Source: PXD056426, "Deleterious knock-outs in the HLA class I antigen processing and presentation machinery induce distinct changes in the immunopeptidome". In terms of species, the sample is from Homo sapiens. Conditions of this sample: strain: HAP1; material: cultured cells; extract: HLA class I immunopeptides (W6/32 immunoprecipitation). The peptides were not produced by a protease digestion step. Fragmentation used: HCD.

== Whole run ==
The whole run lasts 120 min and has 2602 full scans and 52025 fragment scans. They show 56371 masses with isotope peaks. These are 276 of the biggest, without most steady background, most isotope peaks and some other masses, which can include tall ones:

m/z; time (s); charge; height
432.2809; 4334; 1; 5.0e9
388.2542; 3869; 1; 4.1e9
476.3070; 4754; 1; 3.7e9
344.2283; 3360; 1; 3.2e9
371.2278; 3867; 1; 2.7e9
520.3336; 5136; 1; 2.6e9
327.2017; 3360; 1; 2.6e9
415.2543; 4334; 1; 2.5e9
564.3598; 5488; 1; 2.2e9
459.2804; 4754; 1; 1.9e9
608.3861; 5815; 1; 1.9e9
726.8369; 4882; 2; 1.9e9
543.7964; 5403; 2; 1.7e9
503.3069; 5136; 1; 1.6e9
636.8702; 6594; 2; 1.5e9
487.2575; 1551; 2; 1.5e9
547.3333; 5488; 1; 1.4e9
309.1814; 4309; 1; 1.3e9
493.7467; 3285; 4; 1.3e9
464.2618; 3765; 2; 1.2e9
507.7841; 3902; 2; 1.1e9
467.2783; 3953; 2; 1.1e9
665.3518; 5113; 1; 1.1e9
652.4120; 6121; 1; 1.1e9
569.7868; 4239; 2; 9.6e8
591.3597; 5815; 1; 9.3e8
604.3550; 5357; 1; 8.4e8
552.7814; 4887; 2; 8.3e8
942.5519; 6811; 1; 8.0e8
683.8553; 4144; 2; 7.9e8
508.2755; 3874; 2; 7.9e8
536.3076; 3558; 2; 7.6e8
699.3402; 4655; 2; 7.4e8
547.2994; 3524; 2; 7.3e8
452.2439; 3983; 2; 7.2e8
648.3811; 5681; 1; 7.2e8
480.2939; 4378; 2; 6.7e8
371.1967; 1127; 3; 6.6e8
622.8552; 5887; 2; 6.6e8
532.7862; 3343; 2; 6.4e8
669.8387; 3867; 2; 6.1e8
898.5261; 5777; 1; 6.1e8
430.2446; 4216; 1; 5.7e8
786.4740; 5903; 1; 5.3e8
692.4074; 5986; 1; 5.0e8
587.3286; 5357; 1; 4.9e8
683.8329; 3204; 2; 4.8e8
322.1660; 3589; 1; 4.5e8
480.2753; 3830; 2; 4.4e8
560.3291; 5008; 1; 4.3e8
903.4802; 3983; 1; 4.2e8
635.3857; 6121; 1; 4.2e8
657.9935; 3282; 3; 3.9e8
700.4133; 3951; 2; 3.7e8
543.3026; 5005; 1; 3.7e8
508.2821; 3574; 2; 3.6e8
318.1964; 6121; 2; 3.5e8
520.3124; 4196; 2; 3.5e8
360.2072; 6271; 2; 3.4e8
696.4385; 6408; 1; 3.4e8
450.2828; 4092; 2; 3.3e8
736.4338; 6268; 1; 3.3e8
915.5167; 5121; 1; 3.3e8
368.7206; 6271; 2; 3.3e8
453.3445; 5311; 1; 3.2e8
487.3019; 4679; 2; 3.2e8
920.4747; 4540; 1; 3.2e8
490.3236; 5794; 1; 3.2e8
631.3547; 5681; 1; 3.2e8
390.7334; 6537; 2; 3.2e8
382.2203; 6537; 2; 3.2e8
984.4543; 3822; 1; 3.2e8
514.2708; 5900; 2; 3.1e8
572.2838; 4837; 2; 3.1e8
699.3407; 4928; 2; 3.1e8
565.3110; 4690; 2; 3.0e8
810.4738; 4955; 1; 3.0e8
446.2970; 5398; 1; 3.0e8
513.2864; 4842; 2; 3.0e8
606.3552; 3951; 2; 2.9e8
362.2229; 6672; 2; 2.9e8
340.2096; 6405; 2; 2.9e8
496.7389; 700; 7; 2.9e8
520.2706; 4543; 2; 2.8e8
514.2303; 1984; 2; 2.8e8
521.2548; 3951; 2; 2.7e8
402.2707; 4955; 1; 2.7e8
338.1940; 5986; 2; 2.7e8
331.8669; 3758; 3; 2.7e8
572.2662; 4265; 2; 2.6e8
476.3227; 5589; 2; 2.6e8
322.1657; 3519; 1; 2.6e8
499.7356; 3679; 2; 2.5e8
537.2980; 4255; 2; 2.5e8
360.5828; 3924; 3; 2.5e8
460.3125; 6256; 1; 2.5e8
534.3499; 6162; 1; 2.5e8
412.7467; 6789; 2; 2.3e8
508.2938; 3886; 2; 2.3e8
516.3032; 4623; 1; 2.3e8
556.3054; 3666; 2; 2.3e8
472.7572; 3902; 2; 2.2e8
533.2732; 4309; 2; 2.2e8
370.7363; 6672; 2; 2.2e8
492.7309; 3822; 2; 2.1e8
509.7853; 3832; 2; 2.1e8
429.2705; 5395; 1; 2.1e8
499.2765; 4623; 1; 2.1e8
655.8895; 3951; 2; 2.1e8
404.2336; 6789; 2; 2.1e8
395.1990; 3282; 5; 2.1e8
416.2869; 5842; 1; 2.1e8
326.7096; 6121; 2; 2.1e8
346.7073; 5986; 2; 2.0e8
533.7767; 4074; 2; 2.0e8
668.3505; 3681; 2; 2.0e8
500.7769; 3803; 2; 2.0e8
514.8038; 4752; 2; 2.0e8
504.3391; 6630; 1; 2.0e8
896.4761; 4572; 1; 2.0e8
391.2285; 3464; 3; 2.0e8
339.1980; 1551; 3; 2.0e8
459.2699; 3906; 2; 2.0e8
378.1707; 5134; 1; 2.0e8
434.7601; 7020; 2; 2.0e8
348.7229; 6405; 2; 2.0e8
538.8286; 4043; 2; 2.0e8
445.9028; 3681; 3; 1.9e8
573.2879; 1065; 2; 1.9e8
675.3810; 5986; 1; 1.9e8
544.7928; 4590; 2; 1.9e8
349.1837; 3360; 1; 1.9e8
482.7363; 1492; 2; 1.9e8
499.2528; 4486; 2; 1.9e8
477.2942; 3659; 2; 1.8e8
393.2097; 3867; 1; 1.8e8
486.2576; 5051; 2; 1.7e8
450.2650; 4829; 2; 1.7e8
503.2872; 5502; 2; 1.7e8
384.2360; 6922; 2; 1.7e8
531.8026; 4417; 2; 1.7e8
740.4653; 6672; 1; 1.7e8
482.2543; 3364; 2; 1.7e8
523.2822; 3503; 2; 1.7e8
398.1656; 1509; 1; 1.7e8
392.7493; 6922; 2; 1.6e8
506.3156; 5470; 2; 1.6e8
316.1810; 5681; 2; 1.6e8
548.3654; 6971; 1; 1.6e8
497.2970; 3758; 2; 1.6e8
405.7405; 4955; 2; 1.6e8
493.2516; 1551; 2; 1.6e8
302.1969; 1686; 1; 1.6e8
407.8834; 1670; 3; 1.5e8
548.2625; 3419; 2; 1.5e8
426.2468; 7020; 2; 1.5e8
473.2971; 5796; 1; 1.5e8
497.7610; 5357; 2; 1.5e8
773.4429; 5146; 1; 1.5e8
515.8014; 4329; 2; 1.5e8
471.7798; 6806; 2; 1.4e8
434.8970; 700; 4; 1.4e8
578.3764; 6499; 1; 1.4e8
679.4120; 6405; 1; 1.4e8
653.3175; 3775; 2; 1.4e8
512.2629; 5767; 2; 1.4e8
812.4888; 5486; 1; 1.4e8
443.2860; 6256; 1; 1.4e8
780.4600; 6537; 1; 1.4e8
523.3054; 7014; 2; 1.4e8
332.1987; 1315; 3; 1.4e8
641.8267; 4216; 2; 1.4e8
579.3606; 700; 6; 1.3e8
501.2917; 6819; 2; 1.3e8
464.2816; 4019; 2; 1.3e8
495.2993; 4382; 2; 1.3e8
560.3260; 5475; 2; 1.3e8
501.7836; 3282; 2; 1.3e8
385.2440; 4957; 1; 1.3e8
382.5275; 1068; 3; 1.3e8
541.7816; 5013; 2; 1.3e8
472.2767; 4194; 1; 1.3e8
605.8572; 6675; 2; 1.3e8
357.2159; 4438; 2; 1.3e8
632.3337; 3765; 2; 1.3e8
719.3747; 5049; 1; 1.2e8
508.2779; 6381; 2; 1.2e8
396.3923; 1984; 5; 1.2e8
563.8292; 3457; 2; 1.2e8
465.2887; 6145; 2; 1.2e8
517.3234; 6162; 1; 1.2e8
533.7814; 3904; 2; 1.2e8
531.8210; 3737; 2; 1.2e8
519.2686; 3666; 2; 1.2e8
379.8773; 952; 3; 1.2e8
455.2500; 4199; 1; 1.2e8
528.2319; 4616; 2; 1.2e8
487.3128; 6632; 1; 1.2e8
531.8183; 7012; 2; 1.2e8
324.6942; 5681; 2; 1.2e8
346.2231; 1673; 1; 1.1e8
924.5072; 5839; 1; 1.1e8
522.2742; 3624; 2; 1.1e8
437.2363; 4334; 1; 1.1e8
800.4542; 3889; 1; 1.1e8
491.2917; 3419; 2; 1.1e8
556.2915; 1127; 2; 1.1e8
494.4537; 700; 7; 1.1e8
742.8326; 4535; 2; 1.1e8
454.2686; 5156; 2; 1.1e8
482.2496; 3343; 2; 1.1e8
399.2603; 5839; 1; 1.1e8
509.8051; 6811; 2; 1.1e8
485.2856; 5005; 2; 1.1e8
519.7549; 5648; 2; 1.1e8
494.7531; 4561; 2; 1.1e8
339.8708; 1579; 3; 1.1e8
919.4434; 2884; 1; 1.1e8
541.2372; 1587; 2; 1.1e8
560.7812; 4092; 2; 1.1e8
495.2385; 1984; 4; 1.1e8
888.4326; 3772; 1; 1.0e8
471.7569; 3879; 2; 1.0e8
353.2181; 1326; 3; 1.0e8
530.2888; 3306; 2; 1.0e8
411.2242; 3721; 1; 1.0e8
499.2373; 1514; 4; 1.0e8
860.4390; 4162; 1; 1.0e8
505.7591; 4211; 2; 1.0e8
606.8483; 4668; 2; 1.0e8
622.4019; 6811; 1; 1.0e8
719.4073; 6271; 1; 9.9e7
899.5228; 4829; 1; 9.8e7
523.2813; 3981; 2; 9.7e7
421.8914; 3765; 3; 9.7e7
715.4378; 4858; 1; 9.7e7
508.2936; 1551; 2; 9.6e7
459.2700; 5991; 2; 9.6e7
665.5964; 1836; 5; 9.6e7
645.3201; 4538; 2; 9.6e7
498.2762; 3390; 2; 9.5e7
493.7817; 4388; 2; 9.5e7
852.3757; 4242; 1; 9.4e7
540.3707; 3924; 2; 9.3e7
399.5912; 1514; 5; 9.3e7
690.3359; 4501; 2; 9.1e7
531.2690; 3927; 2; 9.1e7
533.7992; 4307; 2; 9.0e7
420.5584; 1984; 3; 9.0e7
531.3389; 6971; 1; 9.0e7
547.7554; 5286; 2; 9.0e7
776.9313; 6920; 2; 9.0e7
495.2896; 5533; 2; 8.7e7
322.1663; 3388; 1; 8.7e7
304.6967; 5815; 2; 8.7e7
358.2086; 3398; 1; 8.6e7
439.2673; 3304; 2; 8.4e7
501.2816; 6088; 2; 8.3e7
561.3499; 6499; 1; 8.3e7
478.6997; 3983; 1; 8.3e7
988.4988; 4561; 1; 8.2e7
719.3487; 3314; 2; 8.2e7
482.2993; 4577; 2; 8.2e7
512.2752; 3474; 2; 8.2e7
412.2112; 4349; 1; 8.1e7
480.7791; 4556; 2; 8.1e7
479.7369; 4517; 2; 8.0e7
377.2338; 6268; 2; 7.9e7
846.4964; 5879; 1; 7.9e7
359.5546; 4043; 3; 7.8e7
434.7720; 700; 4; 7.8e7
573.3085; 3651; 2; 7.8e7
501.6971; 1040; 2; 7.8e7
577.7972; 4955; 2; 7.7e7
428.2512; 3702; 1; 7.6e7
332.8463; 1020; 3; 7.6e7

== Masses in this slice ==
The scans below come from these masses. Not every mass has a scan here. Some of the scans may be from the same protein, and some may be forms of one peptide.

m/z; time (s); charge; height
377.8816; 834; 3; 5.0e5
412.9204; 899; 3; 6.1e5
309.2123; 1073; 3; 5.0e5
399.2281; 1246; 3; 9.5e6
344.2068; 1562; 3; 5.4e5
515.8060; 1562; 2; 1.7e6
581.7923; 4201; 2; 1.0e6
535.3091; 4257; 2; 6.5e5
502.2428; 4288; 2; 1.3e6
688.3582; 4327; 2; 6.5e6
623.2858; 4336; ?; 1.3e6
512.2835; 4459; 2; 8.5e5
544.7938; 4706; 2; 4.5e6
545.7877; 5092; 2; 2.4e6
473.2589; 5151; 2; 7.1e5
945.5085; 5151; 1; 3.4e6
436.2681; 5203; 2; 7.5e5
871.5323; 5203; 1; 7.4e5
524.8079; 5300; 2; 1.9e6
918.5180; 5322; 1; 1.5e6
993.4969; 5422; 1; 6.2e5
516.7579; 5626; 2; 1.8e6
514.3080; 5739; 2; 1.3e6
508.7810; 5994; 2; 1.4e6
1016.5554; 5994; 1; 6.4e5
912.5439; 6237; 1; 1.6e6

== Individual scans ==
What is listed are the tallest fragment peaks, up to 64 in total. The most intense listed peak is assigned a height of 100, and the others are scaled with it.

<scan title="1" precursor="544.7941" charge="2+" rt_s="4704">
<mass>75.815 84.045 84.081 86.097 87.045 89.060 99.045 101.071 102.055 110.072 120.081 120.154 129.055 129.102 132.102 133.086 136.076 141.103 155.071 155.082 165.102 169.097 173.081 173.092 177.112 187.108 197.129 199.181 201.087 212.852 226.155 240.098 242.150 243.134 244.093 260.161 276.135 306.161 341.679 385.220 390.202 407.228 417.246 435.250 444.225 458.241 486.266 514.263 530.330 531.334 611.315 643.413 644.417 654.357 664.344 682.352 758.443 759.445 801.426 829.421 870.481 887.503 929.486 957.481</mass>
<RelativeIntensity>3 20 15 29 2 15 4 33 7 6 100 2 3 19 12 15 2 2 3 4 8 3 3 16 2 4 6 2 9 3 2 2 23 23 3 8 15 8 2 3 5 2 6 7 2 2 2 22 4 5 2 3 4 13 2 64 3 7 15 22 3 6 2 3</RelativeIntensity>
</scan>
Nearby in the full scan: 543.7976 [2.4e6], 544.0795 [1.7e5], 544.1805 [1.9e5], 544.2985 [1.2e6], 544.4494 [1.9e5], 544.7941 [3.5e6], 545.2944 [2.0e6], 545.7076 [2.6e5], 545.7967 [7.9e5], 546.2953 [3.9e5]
Proposed peptide: REVEPAFQL (almost certain, 99%)
Peak annotations: [(84.045, "E-H2O immonium"), (86.097, "L/I immonium"), (101.071, "Q immonium"), (102.055, "E immonium"), (120.081, "F immonium"), (132.102, "y1"), (141.103, "internal PA-CO"), (169.097, "internal PA"), (242.150, "y2-H2O"), (243.134, "y2-NH3"), (260.161, "y2"), (276.135, "internal FQ"), (306.161, "b5²⁺"), (341.679, "b6²⁺"), (385.220, "b3"), (390.202, "y3-NH3"), (407.228, "y3"), (444.225, "internal PAFQ"), (486.266, "a4"), (514.263, "b4"), (611.315, "b5"), (654.357, "a6"), (664.344, "b6-H2O"), (682.352, "b6"), (801.426, "a7"), (829.421, "b7"), (929.486, "a8"), (957.481, "b8")]

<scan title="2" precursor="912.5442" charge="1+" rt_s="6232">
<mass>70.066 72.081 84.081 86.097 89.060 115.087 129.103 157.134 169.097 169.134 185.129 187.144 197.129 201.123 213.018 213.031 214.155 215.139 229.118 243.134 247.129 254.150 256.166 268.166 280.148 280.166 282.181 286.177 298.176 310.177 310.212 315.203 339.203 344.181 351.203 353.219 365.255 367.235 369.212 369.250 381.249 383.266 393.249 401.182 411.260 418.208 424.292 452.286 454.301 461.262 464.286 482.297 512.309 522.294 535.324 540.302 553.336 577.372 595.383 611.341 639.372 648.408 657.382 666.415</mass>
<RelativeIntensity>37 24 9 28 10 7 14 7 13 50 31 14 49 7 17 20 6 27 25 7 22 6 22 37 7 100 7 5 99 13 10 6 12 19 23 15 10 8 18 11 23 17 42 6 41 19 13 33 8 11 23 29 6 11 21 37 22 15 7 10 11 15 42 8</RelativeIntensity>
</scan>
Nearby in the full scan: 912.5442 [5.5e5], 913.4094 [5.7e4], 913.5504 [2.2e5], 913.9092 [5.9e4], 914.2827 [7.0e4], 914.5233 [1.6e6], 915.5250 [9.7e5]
Proposed peptide: ALAPVTIEV (almost certain, 99%)
Peak annotations: [(70.066, "P immonium"), (72.081, "V immonium"), (86.097, "L/I immonium"), (157.134, "a2"), (185.129, "b2"), (229.118, "y2-H2O"), (247.129, "y2"), (256.166, "b3"), (268.166, "internal APV"), (280.166, "internal PVT-H2O"), (282.181, "internal LAP"), (298.176, "internal PVT"), (344.181, "internal TIE"), (353.219, "b4"), (369.212, "internal APVT"), (381.249, "internal LAPV"), (411.260, "internal PVTI"), (424.292, "a5"), (452.286, "b5"), (461.262, "y4"), (535.324, "b6-H2O"), (540.302, "internal PVTIE"), (553.336, "b6"), (639.372, "y6-H2O"), (648.408, "b7-H2O"), (657.382, "y6"), (666.415, "b7")]

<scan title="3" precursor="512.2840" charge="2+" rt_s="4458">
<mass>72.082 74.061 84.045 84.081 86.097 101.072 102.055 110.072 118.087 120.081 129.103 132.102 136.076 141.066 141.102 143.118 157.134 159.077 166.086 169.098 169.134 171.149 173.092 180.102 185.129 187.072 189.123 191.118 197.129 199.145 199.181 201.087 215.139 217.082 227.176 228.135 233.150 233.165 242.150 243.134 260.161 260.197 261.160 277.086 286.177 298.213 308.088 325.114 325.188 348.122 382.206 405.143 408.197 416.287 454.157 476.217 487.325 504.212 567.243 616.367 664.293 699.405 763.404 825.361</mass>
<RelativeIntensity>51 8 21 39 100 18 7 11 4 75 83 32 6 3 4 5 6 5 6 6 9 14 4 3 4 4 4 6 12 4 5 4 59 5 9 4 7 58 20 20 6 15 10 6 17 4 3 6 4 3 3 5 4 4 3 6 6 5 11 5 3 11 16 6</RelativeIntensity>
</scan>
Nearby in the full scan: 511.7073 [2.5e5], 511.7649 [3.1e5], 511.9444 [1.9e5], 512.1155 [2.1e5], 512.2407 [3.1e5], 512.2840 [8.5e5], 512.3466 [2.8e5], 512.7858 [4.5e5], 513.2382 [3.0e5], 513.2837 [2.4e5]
Proposed peptide: FIM[Oxidation]EAGVKL (almost certain, 99%)
Peak annotations: [(72.082, "V immonium"), (84.045, "E-H2O immonium"), (84.081, "K-NH3 immonium"), (86.097, "L/I immonium"), (102.055, "E immonium"), (120.081, "F immonium"), (132.102, "y1"), (173.092, "internal EA-CO"), (201.087, "internal EA"), (228.135, "internal AGV"), (233.165, "a2"), (260.197, "y2"), (261.160, "b2"), (277.086, "internal M[Oxidation]E"), (348.122, "internal M[Oxidation]EA"), (382.206, "y7²⁺"), (405.143, "internal M[Oxidation]EAG"), (408.197, "b3"), (416.287, "y4"), (487.325, "y5"), (616.367, "y6"), (699.405, "y7-CH4SO"), (763.404, "y7")]

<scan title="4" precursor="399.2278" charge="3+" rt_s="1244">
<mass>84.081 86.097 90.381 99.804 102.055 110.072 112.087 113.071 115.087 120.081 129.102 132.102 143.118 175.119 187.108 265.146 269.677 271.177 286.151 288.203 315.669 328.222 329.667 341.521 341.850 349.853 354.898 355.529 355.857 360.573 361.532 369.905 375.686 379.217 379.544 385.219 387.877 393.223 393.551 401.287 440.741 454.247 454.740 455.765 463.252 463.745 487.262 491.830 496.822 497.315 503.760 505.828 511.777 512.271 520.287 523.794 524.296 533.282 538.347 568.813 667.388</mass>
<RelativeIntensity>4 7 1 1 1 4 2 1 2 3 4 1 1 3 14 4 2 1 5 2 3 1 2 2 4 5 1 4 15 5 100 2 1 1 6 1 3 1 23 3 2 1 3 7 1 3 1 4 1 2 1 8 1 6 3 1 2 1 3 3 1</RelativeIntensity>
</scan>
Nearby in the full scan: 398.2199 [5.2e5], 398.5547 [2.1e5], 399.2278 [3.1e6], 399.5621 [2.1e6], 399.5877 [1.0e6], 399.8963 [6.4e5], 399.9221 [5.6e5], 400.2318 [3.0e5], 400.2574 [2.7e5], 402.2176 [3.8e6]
Proposed peptide: RESREHLRL (almost certain, 99%)
Peak annotations: [(86.097, "L/I immonium"), (102.055, "E immonium"), (110.072, "H immonium"), (112.087, "R-NH3 immonium"), (132.102, "y1"), (265.146, "b4²⁺"), (269.677, "y4²⁺"), (271.177, "y2-NH3"), (286.151, "b2"), (288.203, "y2"), (329.667, "b5²⁺"), (393.223, "precursor-H2O³⁺"), (393.551, "precursor-NH3³⁺"), (401.287, "y3"), (454.740, "b7²⁺"), (455.765, "y7²⁺"), (511.777, "y8-NH3²⁺"), (520.287, "y8²⁺"), (538.347, "y4"), (667.388, "y5")]

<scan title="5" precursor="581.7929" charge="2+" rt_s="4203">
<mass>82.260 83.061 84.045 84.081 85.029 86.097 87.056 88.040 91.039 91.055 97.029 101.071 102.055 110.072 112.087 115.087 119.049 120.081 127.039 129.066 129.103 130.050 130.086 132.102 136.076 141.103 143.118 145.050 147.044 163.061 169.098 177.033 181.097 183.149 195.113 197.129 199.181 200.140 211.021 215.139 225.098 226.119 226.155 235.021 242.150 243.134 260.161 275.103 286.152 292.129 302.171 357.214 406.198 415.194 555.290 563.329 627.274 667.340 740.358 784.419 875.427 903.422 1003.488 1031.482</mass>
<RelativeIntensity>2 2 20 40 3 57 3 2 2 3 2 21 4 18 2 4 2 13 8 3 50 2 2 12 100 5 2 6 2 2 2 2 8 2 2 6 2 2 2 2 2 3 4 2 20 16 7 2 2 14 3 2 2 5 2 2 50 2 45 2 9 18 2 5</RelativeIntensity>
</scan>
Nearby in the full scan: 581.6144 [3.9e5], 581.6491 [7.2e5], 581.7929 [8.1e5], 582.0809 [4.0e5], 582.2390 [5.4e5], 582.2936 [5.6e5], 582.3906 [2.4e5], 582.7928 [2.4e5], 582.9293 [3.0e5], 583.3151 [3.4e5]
Proposed peptide: REEPDIYQI (almost certain, 99%)
Peak annotations: [(84.045, "E-H2O immonium"), (86.097, "L/I immonium"), (88.040, "D immonium"), (101.071, "Q immonium"), (102.055, "E immonium"), (112.087, "R-NH3 immonium"), (132.102, "y1"), (136.076, "Y immonium"), (242.150, "y2-H2O"), (243.134, "y2-NH3"), (260.161, "y2"), (286.152, "b2"), (292.129, "internal YQ"), (406.198, "y3-NH3"), (415.194, "b3"), (627.274, "b5"), (740.358, "b6"), (875.427, "a7"), (903.422, "b7"), (1003.488, "a8"), (1031.482, "b8")]

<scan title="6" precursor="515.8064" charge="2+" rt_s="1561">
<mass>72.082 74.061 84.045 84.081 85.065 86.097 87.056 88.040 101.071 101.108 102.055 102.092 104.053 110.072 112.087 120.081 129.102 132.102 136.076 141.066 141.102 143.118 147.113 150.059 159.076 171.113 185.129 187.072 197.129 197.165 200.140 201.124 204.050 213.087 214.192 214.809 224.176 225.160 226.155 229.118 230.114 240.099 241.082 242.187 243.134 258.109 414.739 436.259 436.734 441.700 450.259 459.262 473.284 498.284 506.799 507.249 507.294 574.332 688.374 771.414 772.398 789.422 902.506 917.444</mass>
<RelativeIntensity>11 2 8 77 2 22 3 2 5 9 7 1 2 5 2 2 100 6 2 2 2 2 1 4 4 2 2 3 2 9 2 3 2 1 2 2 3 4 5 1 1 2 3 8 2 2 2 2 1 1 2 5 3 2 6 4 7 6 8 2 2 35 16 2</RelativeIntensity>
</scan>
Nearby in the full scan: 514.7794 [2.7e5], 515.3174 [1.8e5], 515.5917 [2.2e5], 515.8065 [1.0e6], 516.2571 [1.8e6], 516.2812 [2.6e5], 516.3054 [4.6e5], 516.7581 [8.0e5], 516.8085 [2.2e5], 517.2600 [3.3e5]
Proposed peptide: KLTNTNRAL (almost certain, 99%)
Peak annotations: [(74.061, "T immonium"), (84.081, "K-NH3 immonium"), (86.097, "L/I immonium"), (87.056, "N immonium"), (101.108, "a1"), (112.087, "R-NH3 immonium"), (132.102, "y1"), (185.129, "y2-H2O"), (214.192, "a2"), (224.176, "b2-H2O"), (225.160, "b2-NH3"), (242.187, "b2"), (414.739, "b7²⁺"), (450.259, "b8²⁺"), (473.284, "y4"), (506.799, "precursor-H2O²⁺"), (507.294, "precursor-NH3²⁺"), (574.332, "y5"), (688.374, "y6"), (771.414, "y7-H2O"), (772.398, "y7-NH3"), (789.422, "y7"), (902.506, "y8")]

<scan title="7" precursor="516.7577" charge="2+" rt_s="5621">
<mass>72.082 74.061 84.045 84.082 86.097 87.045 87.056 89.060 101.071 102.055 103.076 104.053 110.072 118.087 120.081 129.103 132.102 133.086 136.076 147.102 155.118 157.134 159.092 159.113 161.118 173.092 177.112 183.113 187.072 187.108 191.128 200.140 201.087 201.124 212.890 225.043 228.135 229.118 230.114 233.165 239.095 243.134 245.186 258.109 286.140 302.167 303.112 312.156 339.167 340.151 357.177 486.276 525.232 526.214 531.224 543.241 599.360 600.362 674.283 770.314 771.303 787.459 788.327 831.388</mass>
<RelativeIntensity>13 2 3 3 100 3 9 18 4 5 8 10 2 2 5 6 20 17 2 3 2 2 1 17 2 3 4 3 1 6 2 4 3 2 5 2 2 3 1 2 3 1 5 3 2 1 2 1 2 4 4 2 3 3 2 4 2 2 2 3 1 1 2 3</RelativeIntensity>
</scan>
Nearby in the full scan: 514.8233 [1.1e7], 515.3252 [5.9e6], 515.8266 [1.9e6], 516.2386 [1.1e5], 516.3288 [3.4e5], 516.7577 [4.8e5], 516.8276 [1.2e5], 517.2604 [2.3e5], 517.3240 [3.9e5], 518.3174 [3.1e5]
Proposed peptide: QEVEGMNIL (almost certain, 99%)
Peak annotations: [(72.082, "V immonium"), (84.045, "E-H2O immonium"), (86.097, "L/I immonium"), (87.056, "N immonium"), (101.071, "a1"), (102.055, "E immonium"), (104.053, "M immonium"), (132.102, "y1"), (187.072, "internal EG"), (200.140, "internal NI-CO"), (201.124, "internal EV-CO"), (228.135, "internal NI"), (229.118, "internal EV"), (230.114, "a2"), (245.186, "y2"), (258.109, "b2"), (286.140, "internal VEG"), (303.112, "internal GMN"), (339.167, "b3-H2O"), (340.151, "b3-NH3"), (357.177, "b3"), (525.232, "b5-H2O"), (526.214, "b5-NH3"), (543.241, "b5"), (674.283, "b6"), (770.314, "b7-H2O"), (771.303, "b7-NH3"), (788.327, "b7")]

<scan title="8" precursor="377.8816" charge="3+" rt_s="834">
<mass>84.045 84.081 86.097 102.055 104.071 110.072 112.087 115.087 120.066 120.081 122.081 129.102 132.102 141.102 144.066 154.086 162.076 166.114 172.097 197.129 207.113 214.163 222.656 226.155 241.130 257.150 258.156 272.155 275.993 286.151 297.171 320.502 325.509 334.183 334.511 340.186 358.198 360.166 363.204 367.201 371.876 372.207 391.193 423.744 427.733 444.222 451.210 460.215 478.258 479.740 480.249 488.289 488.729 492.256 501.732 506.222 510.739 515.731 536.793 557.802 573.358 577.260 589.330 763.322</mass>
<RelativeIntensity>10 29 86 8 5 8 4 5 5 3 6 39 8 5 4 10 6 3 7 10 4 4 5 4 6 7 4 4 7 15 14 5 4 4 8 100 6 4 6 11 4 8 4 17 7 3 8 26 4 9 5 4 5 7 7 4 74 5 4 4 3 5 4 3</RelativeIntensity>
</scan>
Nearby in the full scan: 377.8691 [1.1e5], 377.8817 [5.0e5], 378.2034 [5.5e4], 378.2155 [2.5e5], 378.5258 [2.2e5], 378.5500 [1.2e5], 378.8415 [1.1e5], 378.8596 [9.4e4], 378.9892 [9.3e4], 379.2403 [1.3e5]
Proposed peptide: RETRTAREL (almost certain, 98%)
Peak annotations: [(84.045, "E-H2O immonium"), (86.097, "L/I immonium"), (102.055, "E immonium"), (112.087, "R-NH3 immonium"), (132.102, "y1"), (258.156, "a2"), (272.155, "b4²⁺"), (286.151, "b2"), (358.198, "b6²⁺"), (371.876, "precursor-H2O³⁺"), (372.207, "precursor-NH3³⁺"), (423.744, "y7²⁺"), (427.733, "b7-NH3²⁺"), (488.289, "y4"), (492.256, "b8-NH3²⁺"), (589.330, "y5")]

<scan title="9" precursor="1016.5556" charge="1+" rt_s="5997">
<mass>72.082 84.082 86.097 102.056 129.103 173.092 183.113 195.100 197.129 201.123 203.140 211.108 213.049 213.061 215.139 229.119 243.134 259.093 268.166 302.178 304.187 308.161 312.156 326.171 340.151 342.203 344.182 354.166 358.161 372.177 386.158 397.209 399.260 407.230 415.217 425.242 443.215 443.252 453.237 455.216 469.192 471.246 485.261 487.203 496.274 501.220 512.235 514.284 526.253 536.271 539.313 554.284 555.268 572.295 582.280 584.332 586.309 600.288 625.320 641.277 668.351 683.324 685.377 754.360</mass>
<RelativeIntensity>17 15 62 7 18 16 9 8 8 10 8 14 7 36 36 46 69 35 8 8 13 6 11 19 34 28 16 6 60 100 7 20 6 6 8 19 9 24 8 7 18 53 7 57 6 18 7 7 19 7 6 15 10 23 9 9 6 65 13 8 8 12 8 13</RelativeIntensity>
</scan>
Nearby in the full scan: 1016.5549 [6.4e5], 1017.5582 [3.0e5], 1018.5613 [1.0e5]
Proposed peptide: IEEVEITAL (almost certain, 98%)
Peak annotations: [(72.082, "V immonium"), (86.097, "L/I immonium"), (102.056, "E immonium"), (203.140, "y2"), (215.139, "a2"), (243.134, "b2"), (304.187, "y3"), (340.151, "internal EEV-H2O"), (342.203, "internal VEI"), (344.182, "a3"), (358.161, "internal EEV"), (372.177, "b3"), (399.260, "y4-H2O"), (415.217, "internal EITA"), (443.252, "a4"), (453.237, "b4-H2O"), (471.246, "b4"), (487.203, "internal EEVE"), (572.295, "a5"), (582.280, "b5-H2O"), (600.288, "b5")]

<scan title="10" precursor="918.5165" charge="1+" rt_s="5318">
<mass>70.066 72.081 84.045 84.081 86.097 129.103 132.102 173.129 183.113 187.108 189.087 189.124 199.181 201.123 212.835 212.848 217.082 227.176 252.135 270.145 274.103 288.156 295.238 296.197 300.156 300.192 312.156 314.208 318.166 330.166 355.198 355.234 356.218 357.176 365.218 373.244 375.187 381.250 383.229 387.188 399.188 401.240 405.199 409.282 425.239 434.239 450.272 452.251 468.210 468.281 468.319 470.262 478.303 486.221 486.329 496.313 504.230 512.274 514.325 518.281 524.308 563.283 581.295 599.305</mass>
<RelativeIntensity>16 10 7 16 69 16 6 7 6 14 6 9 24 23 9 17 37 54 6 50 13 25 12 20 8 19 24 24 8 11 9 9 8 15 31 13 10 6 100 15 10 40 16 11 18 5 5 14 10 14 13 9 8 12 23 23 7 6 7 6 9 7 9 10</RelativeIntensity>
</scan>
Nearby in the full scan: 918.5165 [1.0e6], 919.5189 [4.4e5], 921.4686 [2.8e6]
Proposed peptide: ILSSISEGL (about even, 45%) or LSLSLSADI (about even, 40%) or ISSLLSEVA (less likely, 10%)
The evidence is split between these peptides.
Peak annotations (top candidate): [(84.045, "E-H2O immonium"), (86.097, "L/I immonium"), (132.102, "y1"), (189.124, "y2"), (199.181, "a2"), (227.176, "b2"), (270.145, "internal LSS-H2O"), (274.103, "internal SEG"), (288.156, "internal LSS"), (300.156, "y3-H2O"), (312.156, "internal ISE-H2O"), (314.208, "b3"), (318.166, "y3"), (330.166, "internal ISE"), (373.244, "a4"), (375.187, "internal SSIS"), (383.229, "b4-H2O"), (387.188, "y4-H2O"), (401.240, "b4"), (405.199, "y4"), (486.329, "a5"), (496.313, "b5-H2O"), (514.325, "b5"), (518.281, "y5")]

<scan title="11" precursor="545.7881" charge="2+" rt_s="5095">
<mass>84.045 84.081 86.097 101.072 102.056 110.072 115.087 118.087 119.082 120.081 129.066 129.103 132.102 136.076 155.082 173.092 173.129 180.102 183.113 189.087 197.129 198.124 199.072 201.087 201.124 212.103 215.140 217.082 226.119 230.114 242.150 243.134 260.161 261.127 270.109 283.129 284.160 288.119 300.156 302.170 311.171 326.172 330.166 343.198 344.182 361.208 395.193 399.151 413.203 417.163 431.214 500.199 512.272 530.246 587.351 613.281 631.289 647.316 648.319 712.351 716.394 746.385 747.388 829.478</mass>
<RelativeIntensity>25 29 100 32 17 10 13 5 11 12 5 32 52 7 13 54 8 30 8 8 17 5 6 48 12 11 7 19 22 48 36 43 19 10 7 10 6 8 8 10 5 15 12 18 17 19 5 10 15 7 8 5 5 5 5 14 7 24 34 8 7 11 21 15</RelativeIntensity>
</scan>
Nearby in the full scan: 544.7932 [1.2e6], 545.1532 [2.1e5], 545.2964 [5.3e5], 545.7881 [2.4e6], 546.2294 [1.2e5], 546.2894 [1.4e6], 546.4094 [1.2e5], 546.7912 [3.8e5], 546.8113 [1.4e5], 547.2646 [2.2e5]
Proposed peptide: AESELTVTQL (almost certain, 99%)
Peak annotations: [(84.045, "E-H2O immonium"), (86.097, "L/I immonium"), (101.072, "Q immonium"), (102.056, "E immonium"), (132.102, "y1"), (173.092, "a2"), (201.087, "b2"), (242.150, "y2-H2O"), (243.134, "y2-NH3"), (260.161, "y2"), (270.109, "b3-H2O"), (284.160, "internal TVT-H2O"), (288.119, "b3"), (302.170, "internal TVT"), (330.166, "internal SEL"), (343.198, "y3-H2O"), (344.182, "y3-NH3"), (361.208, "y3"), (399.151, "b4-H2O"), (417.163, "b4"), (431.214, "internal SELT"), (530.246, "b5"), (613.281, "b6-H2O"), (631.289, "b6"), (712.351, "b7-H2O")]

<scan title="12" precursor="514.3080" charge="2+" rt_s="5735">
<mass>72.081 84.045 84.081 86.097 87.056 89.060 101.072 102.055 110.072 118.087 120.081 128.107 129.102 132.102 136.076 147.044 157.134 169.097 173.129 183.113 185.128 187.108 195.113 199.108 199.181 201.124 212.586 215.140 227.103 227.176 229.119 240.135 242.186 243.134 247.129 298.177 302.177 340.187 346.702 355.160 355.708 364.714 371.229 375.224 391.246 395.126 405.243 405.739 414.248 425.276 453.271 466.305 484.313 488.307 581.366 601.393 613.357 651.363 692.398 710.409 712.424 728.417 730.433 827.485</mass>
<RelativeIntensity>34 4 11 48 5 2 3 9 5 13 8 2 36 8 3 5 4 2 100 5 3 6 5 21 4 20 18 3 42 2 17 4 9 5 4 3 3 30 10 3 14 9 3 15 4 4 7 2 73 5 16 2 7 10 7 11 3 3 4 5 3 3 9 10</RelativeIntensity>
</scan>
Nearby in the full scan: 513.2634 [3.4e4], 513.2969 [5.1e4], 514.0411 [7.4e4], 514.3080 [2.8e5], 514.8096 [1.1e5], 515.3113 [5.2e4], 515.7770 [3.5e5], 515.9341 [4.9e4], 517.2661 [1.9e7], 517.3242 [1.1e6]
Proposed peptide: SLPEILKEV (about even, 60%) or SLPELIKEV (about even, 40%)
I/L variants: identical fragment masses.
Peak annotations (top candidate): [(72.081, "V immonium"), (84.045, "E-H2O immonium"), (84.081, "K-NH3 immonium"), (86.097, "L/I immonium"), (102.055, "E immonium"), (118.087, "y1"), (173.129, "a2"), (183.113, "b2-H2O"), (199.108, "internal PE-CO"), (199.181, "internal IL-CO"), (201.124, "b2"), (215.140, "internal EI-CO"), (227.103, "internal PE"), (227.176, "internal IL"), (229.119, "y2-H2O"), (242.186, "internal LK"), (243.134, "internal EI"), (247.129, "y2"), (298.177, "b3"), (340.187, "internal LPE"), (371.229, "internal LKE"), (375.224, "y3"), (391.246, "b7²⁺"), (405.243, "y7-H2O²⁺"), (414.248, "y7²⁺"), (453.271, "internal LPEI"), (484.313, "internal EILK"), (488.307, "y4"), (581.366, "internal PEILK"), (601.393, "y5"), (710.409, "internal PEILKE"), (712.424, "y6-H2O"), (730.433, "y6"), (827.485, "y7")]

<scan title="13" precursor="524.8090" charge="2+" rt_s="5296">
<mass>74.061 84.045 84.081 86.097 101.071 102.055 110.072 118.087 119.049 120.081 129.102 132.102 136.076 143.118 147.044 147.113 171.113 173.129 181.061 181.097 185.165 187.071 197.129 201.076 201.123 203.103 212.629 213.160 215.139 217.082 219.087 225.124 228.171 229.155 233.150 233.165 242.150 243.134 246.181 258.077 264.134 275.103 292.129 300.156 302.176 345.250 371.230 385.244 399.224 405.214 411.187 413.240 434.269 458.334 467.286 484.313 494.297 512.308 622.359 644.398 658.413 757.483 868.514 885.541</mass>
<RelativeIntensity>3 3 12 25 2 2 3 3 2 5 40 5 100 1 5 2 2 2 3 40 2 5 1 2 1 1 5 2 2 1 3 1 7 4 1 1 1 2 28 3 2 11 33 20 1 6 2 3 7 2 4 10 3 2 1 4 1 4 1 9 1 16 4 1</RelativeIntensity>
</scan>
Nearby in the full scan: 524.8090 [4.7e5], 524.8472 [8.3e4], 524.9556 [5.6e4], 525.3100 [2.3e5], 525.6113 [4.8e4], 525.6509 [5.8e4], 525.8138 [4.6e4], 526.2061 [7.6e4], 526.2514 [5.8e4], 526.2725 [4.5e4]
Proposed peptide: YQLGELVKV (almost certain, 99%)
Peak annotations: [(84.045, "E-H2O immonium"), (84.081, "K-NH3 immonium"), (86.097, "L/I immonium"), (101.071, "Q immonium"), (102.055, "E immonium"), (118.087, "y1"), (136.076, "Y immonium"), (143.118, "internal LG-CO"), (171.113, "internal LG"), (185.165, "internal LV-CO"), (187.071, "internal GE"), (213.160, "internal LV"), (215.139, "internal EL-CO"), (225.124, "internal EL-H2O"), (228.171, "y2-H2O"), (229.155, "y2-NH3"), (242.150, "internal QL"), (243.134, "internal EL"), (246.181, "y2"), (264.134, "a2"), (275.103, "b2-NH3"), (292.129, "b2"), (300.156, "internal LGE"), (345.250, "y3"), (399.224, "internal GELV"), (405.214, "b3"), (413.240, "internal LGEL"), (434.269, "y8-H2O²⁺"), (458.334, "y4"), (644.398, "y6"), (757.483, "y7"), (868.514, "y8-NH3"), (885.541, "y8")]

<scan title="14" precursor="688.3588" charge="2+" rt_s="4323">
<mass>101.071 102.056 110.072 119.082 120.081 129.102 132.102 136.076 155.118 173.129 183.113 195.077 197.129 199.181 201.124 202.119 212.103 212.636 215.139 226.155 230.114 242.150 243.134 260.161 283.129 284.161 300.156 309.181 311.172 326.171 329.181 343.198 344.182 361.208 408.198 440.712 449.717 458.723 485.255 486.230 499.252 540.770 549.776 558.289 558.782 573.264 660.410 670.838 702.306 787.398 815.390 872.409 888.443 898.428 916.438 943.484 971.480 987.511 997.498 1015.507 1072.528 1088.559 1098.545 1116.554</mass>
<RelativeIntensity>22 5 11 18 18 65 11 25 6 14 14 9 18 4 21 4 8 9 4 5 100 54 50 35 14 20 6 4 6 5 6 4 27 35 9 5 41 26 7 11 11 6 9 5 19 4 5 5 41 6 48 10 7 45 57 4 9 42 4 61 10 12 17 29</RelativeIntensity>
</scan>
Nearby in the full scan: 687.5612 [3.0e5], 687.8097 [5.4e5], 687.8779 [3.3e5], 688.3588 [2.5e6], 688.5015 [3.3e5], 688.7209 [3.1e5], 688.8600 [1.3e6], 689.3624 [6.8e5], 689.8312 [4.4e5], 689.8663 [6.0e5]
Against scan 11, the neutral mass is about 285.14 Da heavier. The peaks in common include scan 11's y1, y2 and y3. Shifted by that mass: that scan's b2 to 486.230 (b4 here), b3 to 573.264 (b5 here), b4 to 702.306 (b6 here), b5 to 815.390 (b7 here), b6 to 916.438 (b8 here).
Proposed peptide: REAESELTVTQL (almost certain, 99%)
Peak annotations: [(101.071, "Q immonium"), (102.056, "E immonium"), (132.102, "y1"), (173.129, "internal TV-CO"), (183.113, "internal TV-H2O"), (197.129, "internal LT-H2O"), (201.124, "internal TV"), (202.119, "internal TQ-CO"), (212.103, "internal TQ-H2O"), (215.139, "internal LT"), (230.114, "internal TQ"), (242.150, "y2-H2O"), (243.134, "y2-NH3"), (260.161, "y2"), (311.172, "internal VTQ-H2O"), (329.181, "internal VTQ"), (343.198, "y3-H2O"), (344.182, "y3-NH3"), (361.208, "y3"), (408.198, "b7²⁺"), (449.717, "b8-H2O²⁺"), (458.723, "b8²⁺"), (486.230, "b4"), (499.252, "b9-H2O²⁺"), (549.776, "b10-H2O²⁺"), (558.782, "b10²⁺"), (573.264, "b5"), (702.306, "b6"), (787.398, "a7"), (815.390, "b7"), (888.443, "a8"), (898.428, "b8-H2O"), (916.438, "b8"), (987.511, "a9"), (997.498, "b9-H2O"), (1015.507, "b9"), (1088.559, "a10"), (1098.545, "b10-H2O"), (1116.554, "b10")]

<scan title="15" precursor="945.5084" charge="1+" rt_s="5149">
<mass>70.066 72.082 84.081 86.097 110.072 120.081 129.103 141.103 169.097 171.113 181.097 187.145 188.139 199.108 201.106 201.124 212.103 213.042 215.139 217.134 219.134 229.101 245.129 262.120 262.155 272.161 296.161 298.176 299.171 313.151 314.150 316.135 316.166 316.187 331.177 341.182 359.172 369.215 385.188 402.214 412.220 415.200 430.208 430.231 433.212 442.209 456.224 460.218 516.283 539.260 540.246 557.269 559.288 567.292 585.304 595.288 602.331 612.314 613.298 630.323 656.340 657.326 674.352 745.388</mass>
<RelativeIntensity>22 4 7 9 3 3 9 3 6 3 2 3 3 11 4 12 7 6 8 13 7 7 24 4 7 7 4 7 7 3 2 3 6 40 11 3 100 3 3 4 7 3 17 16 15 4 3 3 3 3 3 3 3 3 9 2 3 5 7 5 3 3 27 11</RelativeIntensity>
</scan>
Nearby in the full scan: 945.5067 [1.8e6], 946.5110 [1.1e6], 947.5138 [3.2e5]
Proposed peptide: TVAPFNPTV (almost certain, 99%)
Peak annotations: [(70.066, "P immonium"), (72.082, "V immonium"), (120.081, "F immonium"), (201.124, "b2"), (219.134, "y2"), (272.161, "b3"), (298.176, "y3-H2O"), (313.151, "internal NPT"), (316.166, "internal APF"), (316.187, "y3"), (359.172, "internal PFN"), (369.215, "b4"), (412.220, "y4-H2O"), (430.208, "internal APFN"), (430.231, "y4"), (456.224, "internal PFNP"), (460.218, "internal FNPT"), (516.283, "b5"), (557.269, "internal PFNPT"), (559.288, "y5-H2O"), (602.331, "a6"), (612.314, "b6-H2O"), (613.298, "b6-NH3"), (630.323, "b6"), (656.340, "y6-H2O"), (657.326, "y6-NH3"), (674.352, "y6"), (745.388, "y7")]

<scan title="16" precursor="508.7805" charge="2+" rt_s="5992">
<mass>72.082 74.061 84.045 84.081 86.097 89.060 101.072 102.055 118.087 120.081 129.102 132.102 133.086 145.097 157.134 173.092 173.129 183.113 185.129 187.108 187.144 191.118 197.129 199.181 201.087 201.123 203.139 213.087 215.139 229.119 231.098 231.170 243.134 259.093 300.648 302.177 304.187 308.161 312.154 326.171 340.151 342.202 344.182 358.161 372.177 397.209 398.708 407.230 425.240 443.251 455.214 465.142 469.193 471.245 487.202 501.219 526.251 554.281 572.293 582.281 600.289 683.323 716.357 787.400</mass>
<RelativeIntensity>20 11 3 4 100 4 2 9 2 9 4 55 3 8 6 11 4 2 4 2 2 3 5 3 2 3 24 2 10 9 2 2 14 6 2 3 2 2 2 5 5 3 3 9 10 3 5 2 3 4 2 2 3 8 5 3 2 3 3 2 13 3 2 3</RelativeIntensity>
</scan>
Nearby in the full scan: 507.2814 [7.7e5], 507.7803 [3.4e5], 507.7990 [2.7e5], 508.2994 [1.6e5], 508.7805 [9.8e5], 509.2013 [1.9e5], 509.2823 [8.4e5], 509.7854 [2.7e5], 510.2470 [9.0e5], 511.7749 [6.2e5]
Same neutral mass as scan 9, at another charge and at about the same time. Shared peaks include scan 9's b2, b3, b4, b5, y2 and y3.
Proposed peptide: IEEVEITAL (almost certain, 99%)
Peak annotations: [(72.082, "V immonium"), (74.061, "T immonium"), (84.045, "E-H2O immonium"), (86.097, "L/I immonium"), (102.055, "E immonium"), (132.102, "y1"), (145.097, "internal TA-CO"), (173.092, "internal TA"), (185.129, "y2-H2O"), (201.123, "internal EV-CO"), (203.139, "y2"), (215.139, "a2"), (229.119, "internal EV"), (231.098, "internal EE-CO"), (243.134, "b2"), (259.093, "internal EE"), (304.187, "y3"), (340.151, "internal EEV-H2O"), (342.202, "internal VEI"), (344.182, "a3"), (358.161, "internal EEV"), (372.177, "b3"), (443.251, "a4"), (471.245, "b4"), (487.202, "internal EEVE"), (572.293, "a5"), (582.281, "b5-H2O"), (600.289, "b5")]

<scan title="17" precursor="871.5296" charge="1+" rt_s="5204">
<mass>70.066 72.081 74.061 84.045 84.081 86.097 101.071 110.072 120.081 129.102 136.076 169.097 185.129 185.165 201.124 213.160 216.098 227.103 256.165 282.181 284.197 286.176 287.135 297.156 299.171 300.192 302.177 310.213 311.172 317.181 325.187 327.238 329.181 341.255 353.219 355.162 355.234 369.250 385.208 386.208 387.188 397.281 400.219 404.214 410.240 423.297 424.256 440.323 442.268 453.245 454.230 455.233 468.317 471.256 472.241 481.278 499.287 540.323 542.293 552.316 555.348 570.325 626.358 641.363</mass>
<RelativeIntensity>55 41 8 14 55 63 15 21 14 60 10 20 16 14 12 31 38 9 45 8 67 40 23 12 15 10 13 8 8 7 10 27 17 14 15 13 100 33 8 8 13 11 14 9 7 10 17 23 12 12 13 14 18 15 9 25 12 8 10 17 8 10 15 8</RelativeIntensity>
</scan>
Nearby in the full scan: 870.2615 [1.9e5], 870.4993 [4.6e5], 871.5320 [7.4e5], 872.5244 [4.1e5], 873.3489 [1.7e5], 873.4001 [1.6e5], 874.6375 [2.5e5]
Proposed peptide: VLAALSQAV (almost certain, 99%)
Peak annotations: [(72.081, "V immonium"), (84.045, "Q-NH3 immonium"), (86.097, "L/I immonium"), (101.071, "Q immonium"), (185.165, "a2"), (213.160, "b2"), (256.165, "internal LAA"), (284.197, "b3"), (287.135, "internal SQA"), (299.171, "y3-H2O"), (311.172, "internal LSQ-H2O"), (317.181, "y3"), (327.238, "a4"), (329.181, "internal LSQ"), (355.234, "b4"), (369.250, "internal LAAL"), (387.188, "y4-NH3"), (400.219, "internal ALSQ"), (404.214, "y4"), (440.323, "a5"), (468.317, "b5"), (499.287, "y5-H2O"), (555.348, "b6"), (570.325, "y6-H2O"), (641.363, "y7-H2O")]

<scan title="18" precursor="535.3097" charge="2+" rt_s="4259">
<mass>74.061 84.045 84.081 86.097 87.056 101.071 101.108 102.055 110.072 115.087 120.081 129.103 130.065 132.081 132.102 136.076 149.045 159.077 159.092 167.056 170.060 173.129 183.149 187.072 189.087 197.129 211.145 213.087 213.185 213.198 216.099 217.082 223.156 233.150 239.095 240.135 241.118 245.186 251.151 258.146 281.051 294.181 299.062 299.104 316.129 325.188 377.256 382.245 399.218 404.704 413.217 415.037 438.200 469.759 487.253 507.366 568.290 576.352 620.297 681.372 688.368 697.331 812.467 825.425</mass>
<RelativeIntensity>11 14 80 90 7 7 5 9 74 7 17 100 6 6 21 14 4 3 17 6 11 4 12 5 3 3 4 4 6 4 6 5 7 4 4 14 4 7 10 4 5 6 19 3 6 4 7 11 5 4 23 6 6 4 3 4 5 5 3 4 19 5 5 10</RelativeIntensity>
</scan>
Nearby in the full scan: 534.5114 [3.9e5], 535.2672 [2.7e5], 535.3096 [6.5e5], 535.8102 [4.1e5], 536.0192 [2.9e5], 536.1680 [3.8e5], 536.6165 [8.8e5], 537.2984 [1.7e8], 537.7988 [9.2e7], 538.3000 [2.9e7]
Proposed peptide: KEYGPIHIL (almost certain, 98%)
Peak annotations: [(84.045, "E-H2O immonium"), (84.081, "K-NH3 immonium"), (86.097, "L/I immonium"), (101.108, "a1"), (102.055, "E immonium"), (110.072, "H immonium"), (132.102, "y1"), (136.076, "Y immonium"), (240.135, "b2-H2O"), (241.118, "b2-NH3"), (245.186, "y2"), (258.146, "b2"), (382.245, "y3"), (404.704, "b7-NH3²⁺"), (413.217, "b7²⁺"), (469.759, "b8²⁺"), (688.368, "b6"), (812.467, "y7"), (825.425, "b7")]

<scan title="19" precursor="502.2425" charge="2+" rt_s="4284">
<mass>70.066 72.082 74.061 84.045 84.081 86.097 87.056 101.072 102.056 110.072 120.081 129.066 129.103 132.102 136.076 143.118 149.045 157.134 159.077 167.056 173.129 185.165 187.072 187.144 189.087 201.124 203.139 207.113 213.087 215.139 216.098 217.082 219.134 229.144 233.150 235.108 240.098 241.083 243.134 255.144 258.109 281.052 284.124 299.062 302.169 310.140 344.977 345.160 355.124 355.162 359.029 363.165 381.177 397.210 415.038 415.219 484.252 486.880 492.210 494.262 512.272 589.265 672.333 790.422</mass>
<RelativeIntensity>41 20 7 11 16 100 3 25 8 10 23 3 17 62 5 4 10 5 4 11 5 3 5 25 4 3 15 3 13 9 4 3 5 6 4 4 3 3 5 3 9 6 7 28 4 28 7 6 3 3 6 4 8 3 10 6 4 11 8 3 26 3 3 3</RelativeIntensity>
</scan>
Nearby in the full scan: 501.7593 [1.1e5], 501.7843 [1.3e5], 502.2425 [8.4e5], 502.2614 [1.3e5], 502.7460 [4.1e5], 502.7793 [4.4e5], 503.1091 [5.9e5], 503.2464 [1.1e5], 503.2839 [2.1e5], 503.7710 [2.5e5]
Proposed peptide: FSQEPPDAL (almost certain, 99%)
Peak annotations: [(70.066, "P immonium"), (84.045, "E-H2O immonium"), (86.097, "L/I immonium"), (101.072, "Q immonium"), (102.056, "E immonium"), (120.081, "F immonium"), (132.102, "y1"), (159.077, "internal DA-CO"), (187.072, "internal DA"), (203.139, "y2"), (207.113, "a2"), (213.087, "internal PD"), (216.098, "internal SQ"), (235.108, "b2"), (240.098, "internal QE-H2O"), (258.109, "internal QE"), (284.124, "internal PDA"), (310.140, "internal PPD"), (345.160, "b3-H2O"), (355.162, "internal QEP"), (363.165, "b3"), (381.177, "internal PPDA"), (397.210, "y4-H2O"), (415.219, "y4"), (492.210, "b4"), (494.262, "y5-H2O"), (512.272, "y5"), (589.265, "b5")]

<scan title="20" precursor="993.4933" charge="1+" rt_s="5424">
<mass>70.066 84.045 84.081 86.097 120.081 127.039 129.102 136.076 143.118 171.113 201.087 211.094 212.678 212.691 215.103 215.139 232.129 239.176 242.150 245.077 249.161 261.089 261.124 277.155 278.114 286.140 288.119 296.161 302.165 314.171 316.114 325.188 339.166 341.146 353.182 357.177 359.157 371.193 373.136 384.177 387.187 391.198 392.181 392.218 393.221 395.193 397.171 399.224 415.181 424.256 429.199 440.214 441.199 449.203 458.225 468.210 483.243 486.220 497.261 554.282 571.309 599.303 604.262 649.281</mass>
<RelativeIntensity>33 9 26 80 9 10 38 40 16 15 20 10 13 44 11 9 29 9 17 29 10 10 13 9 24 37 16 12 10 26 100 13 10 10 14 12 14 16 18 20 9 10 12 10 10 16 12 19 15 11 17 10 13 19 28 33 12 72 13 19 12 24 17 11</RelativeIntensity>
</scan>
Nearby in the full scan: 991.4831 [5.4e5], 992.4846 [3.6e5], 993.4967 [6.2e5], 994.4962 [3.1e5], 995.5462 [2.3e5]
Proposed peptide: GLDEALYNV (highly likely, 85%) or VGEEALYVN (less likely, 10%)
The evidence is split between these peptides.
Peak annotations (top candidate): [(84.045, "E-H2O immonium"), (86.097, "L/I immonium"), (136.076, "Y immonium"), (143.118, "a2"), (171.113, "b2"), (232.129, "y2"), (286.140, "b3"), (296.161, "internal EAL-H2O"), (314.171, "internal EAL"), (316.114, "internal DEA"), (387.187, "a4"), (391.198, "internal LYN"), (395.193, "y3"), (397.171, "b4-H2O"), (415.181, "b4"), (429.199, "internal LDEA"), (458.225, "a5"), (468.210, "b5-H2O"), (486.220, "b5"), (571.309, "a6"), (599.303, "b6")]

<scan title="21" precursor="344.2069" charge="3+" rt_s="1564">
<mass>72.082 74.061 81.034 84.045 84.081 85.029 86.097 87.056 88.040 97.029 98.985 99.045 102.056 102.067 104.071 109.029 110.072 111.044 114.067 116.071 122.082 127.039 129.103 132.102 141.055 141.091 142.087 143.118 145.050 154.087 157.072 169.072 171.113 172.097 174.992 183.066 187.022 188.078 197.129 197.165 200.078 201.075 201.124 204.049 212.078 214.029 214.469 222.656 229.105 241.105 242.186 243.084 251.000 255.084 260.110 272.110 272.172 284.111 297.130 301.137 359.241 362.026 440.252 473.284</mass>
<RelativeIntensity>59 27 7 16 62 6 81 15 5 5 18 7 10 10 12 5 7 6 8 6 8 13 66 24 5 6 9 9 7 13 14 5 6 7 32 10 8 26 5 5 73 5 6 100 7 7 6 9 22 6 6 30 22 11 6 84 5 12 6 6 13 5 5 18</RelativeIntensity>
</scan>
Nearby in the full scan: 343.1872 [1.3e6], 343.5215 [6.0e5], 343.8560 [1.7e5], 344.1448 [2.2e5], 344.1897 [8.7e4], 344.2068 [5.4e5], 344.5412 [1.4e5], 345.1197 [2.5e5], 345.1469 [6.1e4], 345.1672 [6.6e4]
Same neutral mass as scan 6, at another charge and at about the same time. Shared peaks include that scan's b2, y1 and y4.
Proposed peptide: KLTNTNRAL (highly likely, 90%)
Peak annotations: [(74.061, "T immonium"), (84.081, "K-NH3 immonium"), (86.097, "L/I immonium"), (87.056, "N immonium"), (132.102, "y1"), (242.186, "b2"), (359.241, "y3"), (440.252, "b4-NH3"), (473.284, "y4")]

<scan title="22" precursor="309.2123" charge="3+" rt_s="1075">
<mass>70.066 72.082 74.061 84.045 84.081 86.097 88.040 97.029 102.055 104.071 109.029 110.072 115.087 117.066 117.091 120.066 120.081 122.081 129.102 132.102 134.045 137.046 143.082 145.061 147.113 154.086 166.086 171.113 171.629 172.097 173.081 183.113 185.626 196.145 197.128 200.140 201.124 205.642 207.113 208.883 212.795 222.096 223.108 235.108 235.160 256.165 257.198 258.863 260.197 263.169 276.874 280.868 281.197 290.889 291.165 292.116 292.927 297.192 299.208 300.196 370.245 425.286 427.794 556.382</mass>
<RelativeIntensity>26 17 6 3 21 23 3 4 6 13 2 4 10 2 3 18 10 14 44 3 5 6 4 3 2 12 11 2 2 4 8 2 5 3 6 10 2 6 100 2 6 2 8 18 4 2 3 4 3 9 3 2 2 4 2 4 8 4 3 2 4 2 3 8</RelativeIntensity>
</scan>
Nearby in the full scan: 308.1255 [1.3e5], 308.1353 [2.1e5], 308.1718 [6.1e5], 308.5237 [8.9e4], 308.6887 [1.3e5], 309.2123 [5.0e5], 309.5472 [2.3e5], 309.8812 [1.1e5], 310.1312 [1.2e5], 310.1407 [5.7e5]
Proposed peptide: AAKVPAKKI (highly likely, 95%)
Peak annotations: [(70.066, "P immonium"), (72.082, "V immonium"), (84.081, "K-NH3 immonium"), (86.097, "L/I immonium"), (115.087, "a2"), (132.102, "y1"), (143.082, "b2"), (185.626, "b4²⁺"), (260.197, "y2"), (370.245, "b4"), (427.794, "y8²⁺"), (556.382, "y5")]

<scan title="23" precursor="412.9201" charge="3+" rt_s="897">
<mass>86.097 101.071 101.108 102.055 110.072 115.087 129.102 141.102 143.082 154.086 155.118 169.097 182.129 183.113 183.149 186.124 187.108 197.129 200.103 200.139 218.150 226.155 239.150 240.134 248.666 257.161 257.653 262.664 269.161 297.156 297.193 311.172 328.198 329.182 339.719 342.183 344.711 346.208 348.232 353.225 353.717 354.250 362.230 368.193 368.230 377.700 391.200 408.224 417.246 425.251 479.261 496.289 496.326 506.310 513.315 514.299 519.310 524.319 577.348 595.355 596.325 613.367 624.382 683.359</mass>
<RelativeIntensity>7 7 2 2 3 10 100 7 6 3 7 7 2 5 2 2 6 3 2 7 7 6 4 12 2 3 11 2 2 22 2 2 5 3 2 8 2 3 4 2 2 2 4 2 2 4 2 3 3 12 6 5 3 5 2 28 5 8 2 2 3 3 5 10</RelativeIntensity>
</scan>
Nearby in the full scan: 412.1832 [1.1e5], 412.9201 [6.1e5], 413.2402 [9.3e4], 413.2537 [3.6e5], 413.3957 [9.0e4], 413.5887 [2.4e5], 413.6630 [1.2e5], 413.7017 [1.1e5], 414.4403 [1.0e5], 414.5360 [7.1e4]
Proposed peptide: KAPAQKVPAQKA (almost certain, 99%)
Peak annotations: [(101.071, "Q immonium"), (101.108, "a1"), (182.129, "b2-H2O"), (183.113, "b2-NH3"), (200.139, "b2"), (218.150, "y2"), (240.134, "b5-NH3²⁺"), (257.653, "y5²⁺"), (297.156, "internal PAQ"), (297.193, "b3"), (328.198, "y3-H2O"), (329.182, "y3-NH3"), (346.208, "y3"), (353.225, "b7-H2O²⁺"), (353.717, "b7-NH3²⁺"), (362.230, "b7²⁺"), (368.193, "internal APAQ"), (368.230, "b4"), (417.246, "y4"), (425.251, "internal PAQK"), (479.261, "b5-NH3"), (496.289, "b5"), (514.299, "y5"), (519.310, "y10²⁺"), (524.319, "internal PAQKV"), (613.367, "y6"), (624.382, "b6")]

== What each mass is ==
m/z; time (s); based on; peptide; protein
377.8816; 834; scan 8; RETRTAREL; UHRF1
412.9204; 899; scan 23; KAPAQKVPAQKA; RPL14
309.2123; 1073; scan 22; AAKVPAKKI; RPL14
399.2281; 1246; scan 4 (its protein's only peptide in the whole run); RESREHLRL; CDC5L (rests on one peptide)
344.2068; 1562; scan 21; KLTNTNRAL; UHRF1
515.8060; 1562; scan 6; KLTNTNRAL; UHRF1
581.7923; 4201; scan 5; REEPDIYQI; TJP1
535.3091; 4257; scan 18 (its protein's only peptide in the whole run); KEYGPIHIL; SNX7 (rests on one peptide)
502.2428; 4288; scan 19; FSQEPPDAL; SENP6
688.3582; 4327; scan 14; REAESELTVTQL; SLC4A1AP
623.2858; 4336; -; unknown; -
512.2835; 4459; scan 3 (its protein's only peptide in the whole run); FIM[Oxidation]EAGVKL; CCNQ (rests on one peptide)
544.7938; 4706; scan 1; REVEPAFQL; DCHS1
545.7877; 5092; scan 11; AESELTVTQL; SLC4A1AP
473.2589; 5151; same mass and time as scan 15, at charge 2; TVAPFNPTV; S100PBP
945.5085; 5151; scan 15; TVAPFNPTV; S100PBP
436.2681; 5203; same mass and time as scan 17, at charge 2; VLAALSQAV; LIG1
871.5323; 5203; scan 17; VLAALSQAV; LIG1
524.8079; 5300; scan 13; YQLGELVKV; XPO7
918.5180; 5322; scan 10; ILSSISEGL (only a guess); XPO7, if the peptide is right
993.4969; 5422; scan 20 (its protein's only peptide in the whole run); GLDEALYNV; SECISBP2L (rests on one peptide)
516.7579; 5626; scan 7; QEVEGMNIL; SLC1A5
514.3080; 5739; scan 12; SLPEILKEV (I or L uncertain); SACS (or a close relative)
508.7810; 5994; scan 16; IEEVEITAL; GSPT1 (or a close relative)
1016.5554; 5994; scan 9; IEEVEITAL; GSPT1 (or a close relative)
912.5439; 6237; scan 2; ALAPVTIEV; DCHS1

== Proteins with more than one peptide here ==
- Scans 1 and 2: 2 peptides of Protocadherin-16 (DCHS1, Q96JQ0). These scans cover residues 1815-1823 and 2688-2696 of its 3298 residues.
- Scans 6, 8 and 21: 2 peptides of E3 ubiquitin-protein ligase UHRF1 (UHRF1, Q96T88). These scans cover residues 247-255 and 500-508 of its 793 residues.
- Scans 11 and 14: 2 peptides of Kanadaptin (SLC4A1AP, Q9BWU0). These scans cover residues 227-238 of its 742 residues.
- Scans 22 and 23: 2 peptides of Large ribosomal subunit protein eL14 (RPL14, P50914). These scans cover residues 158-166 and 172-183 of its 215 residues.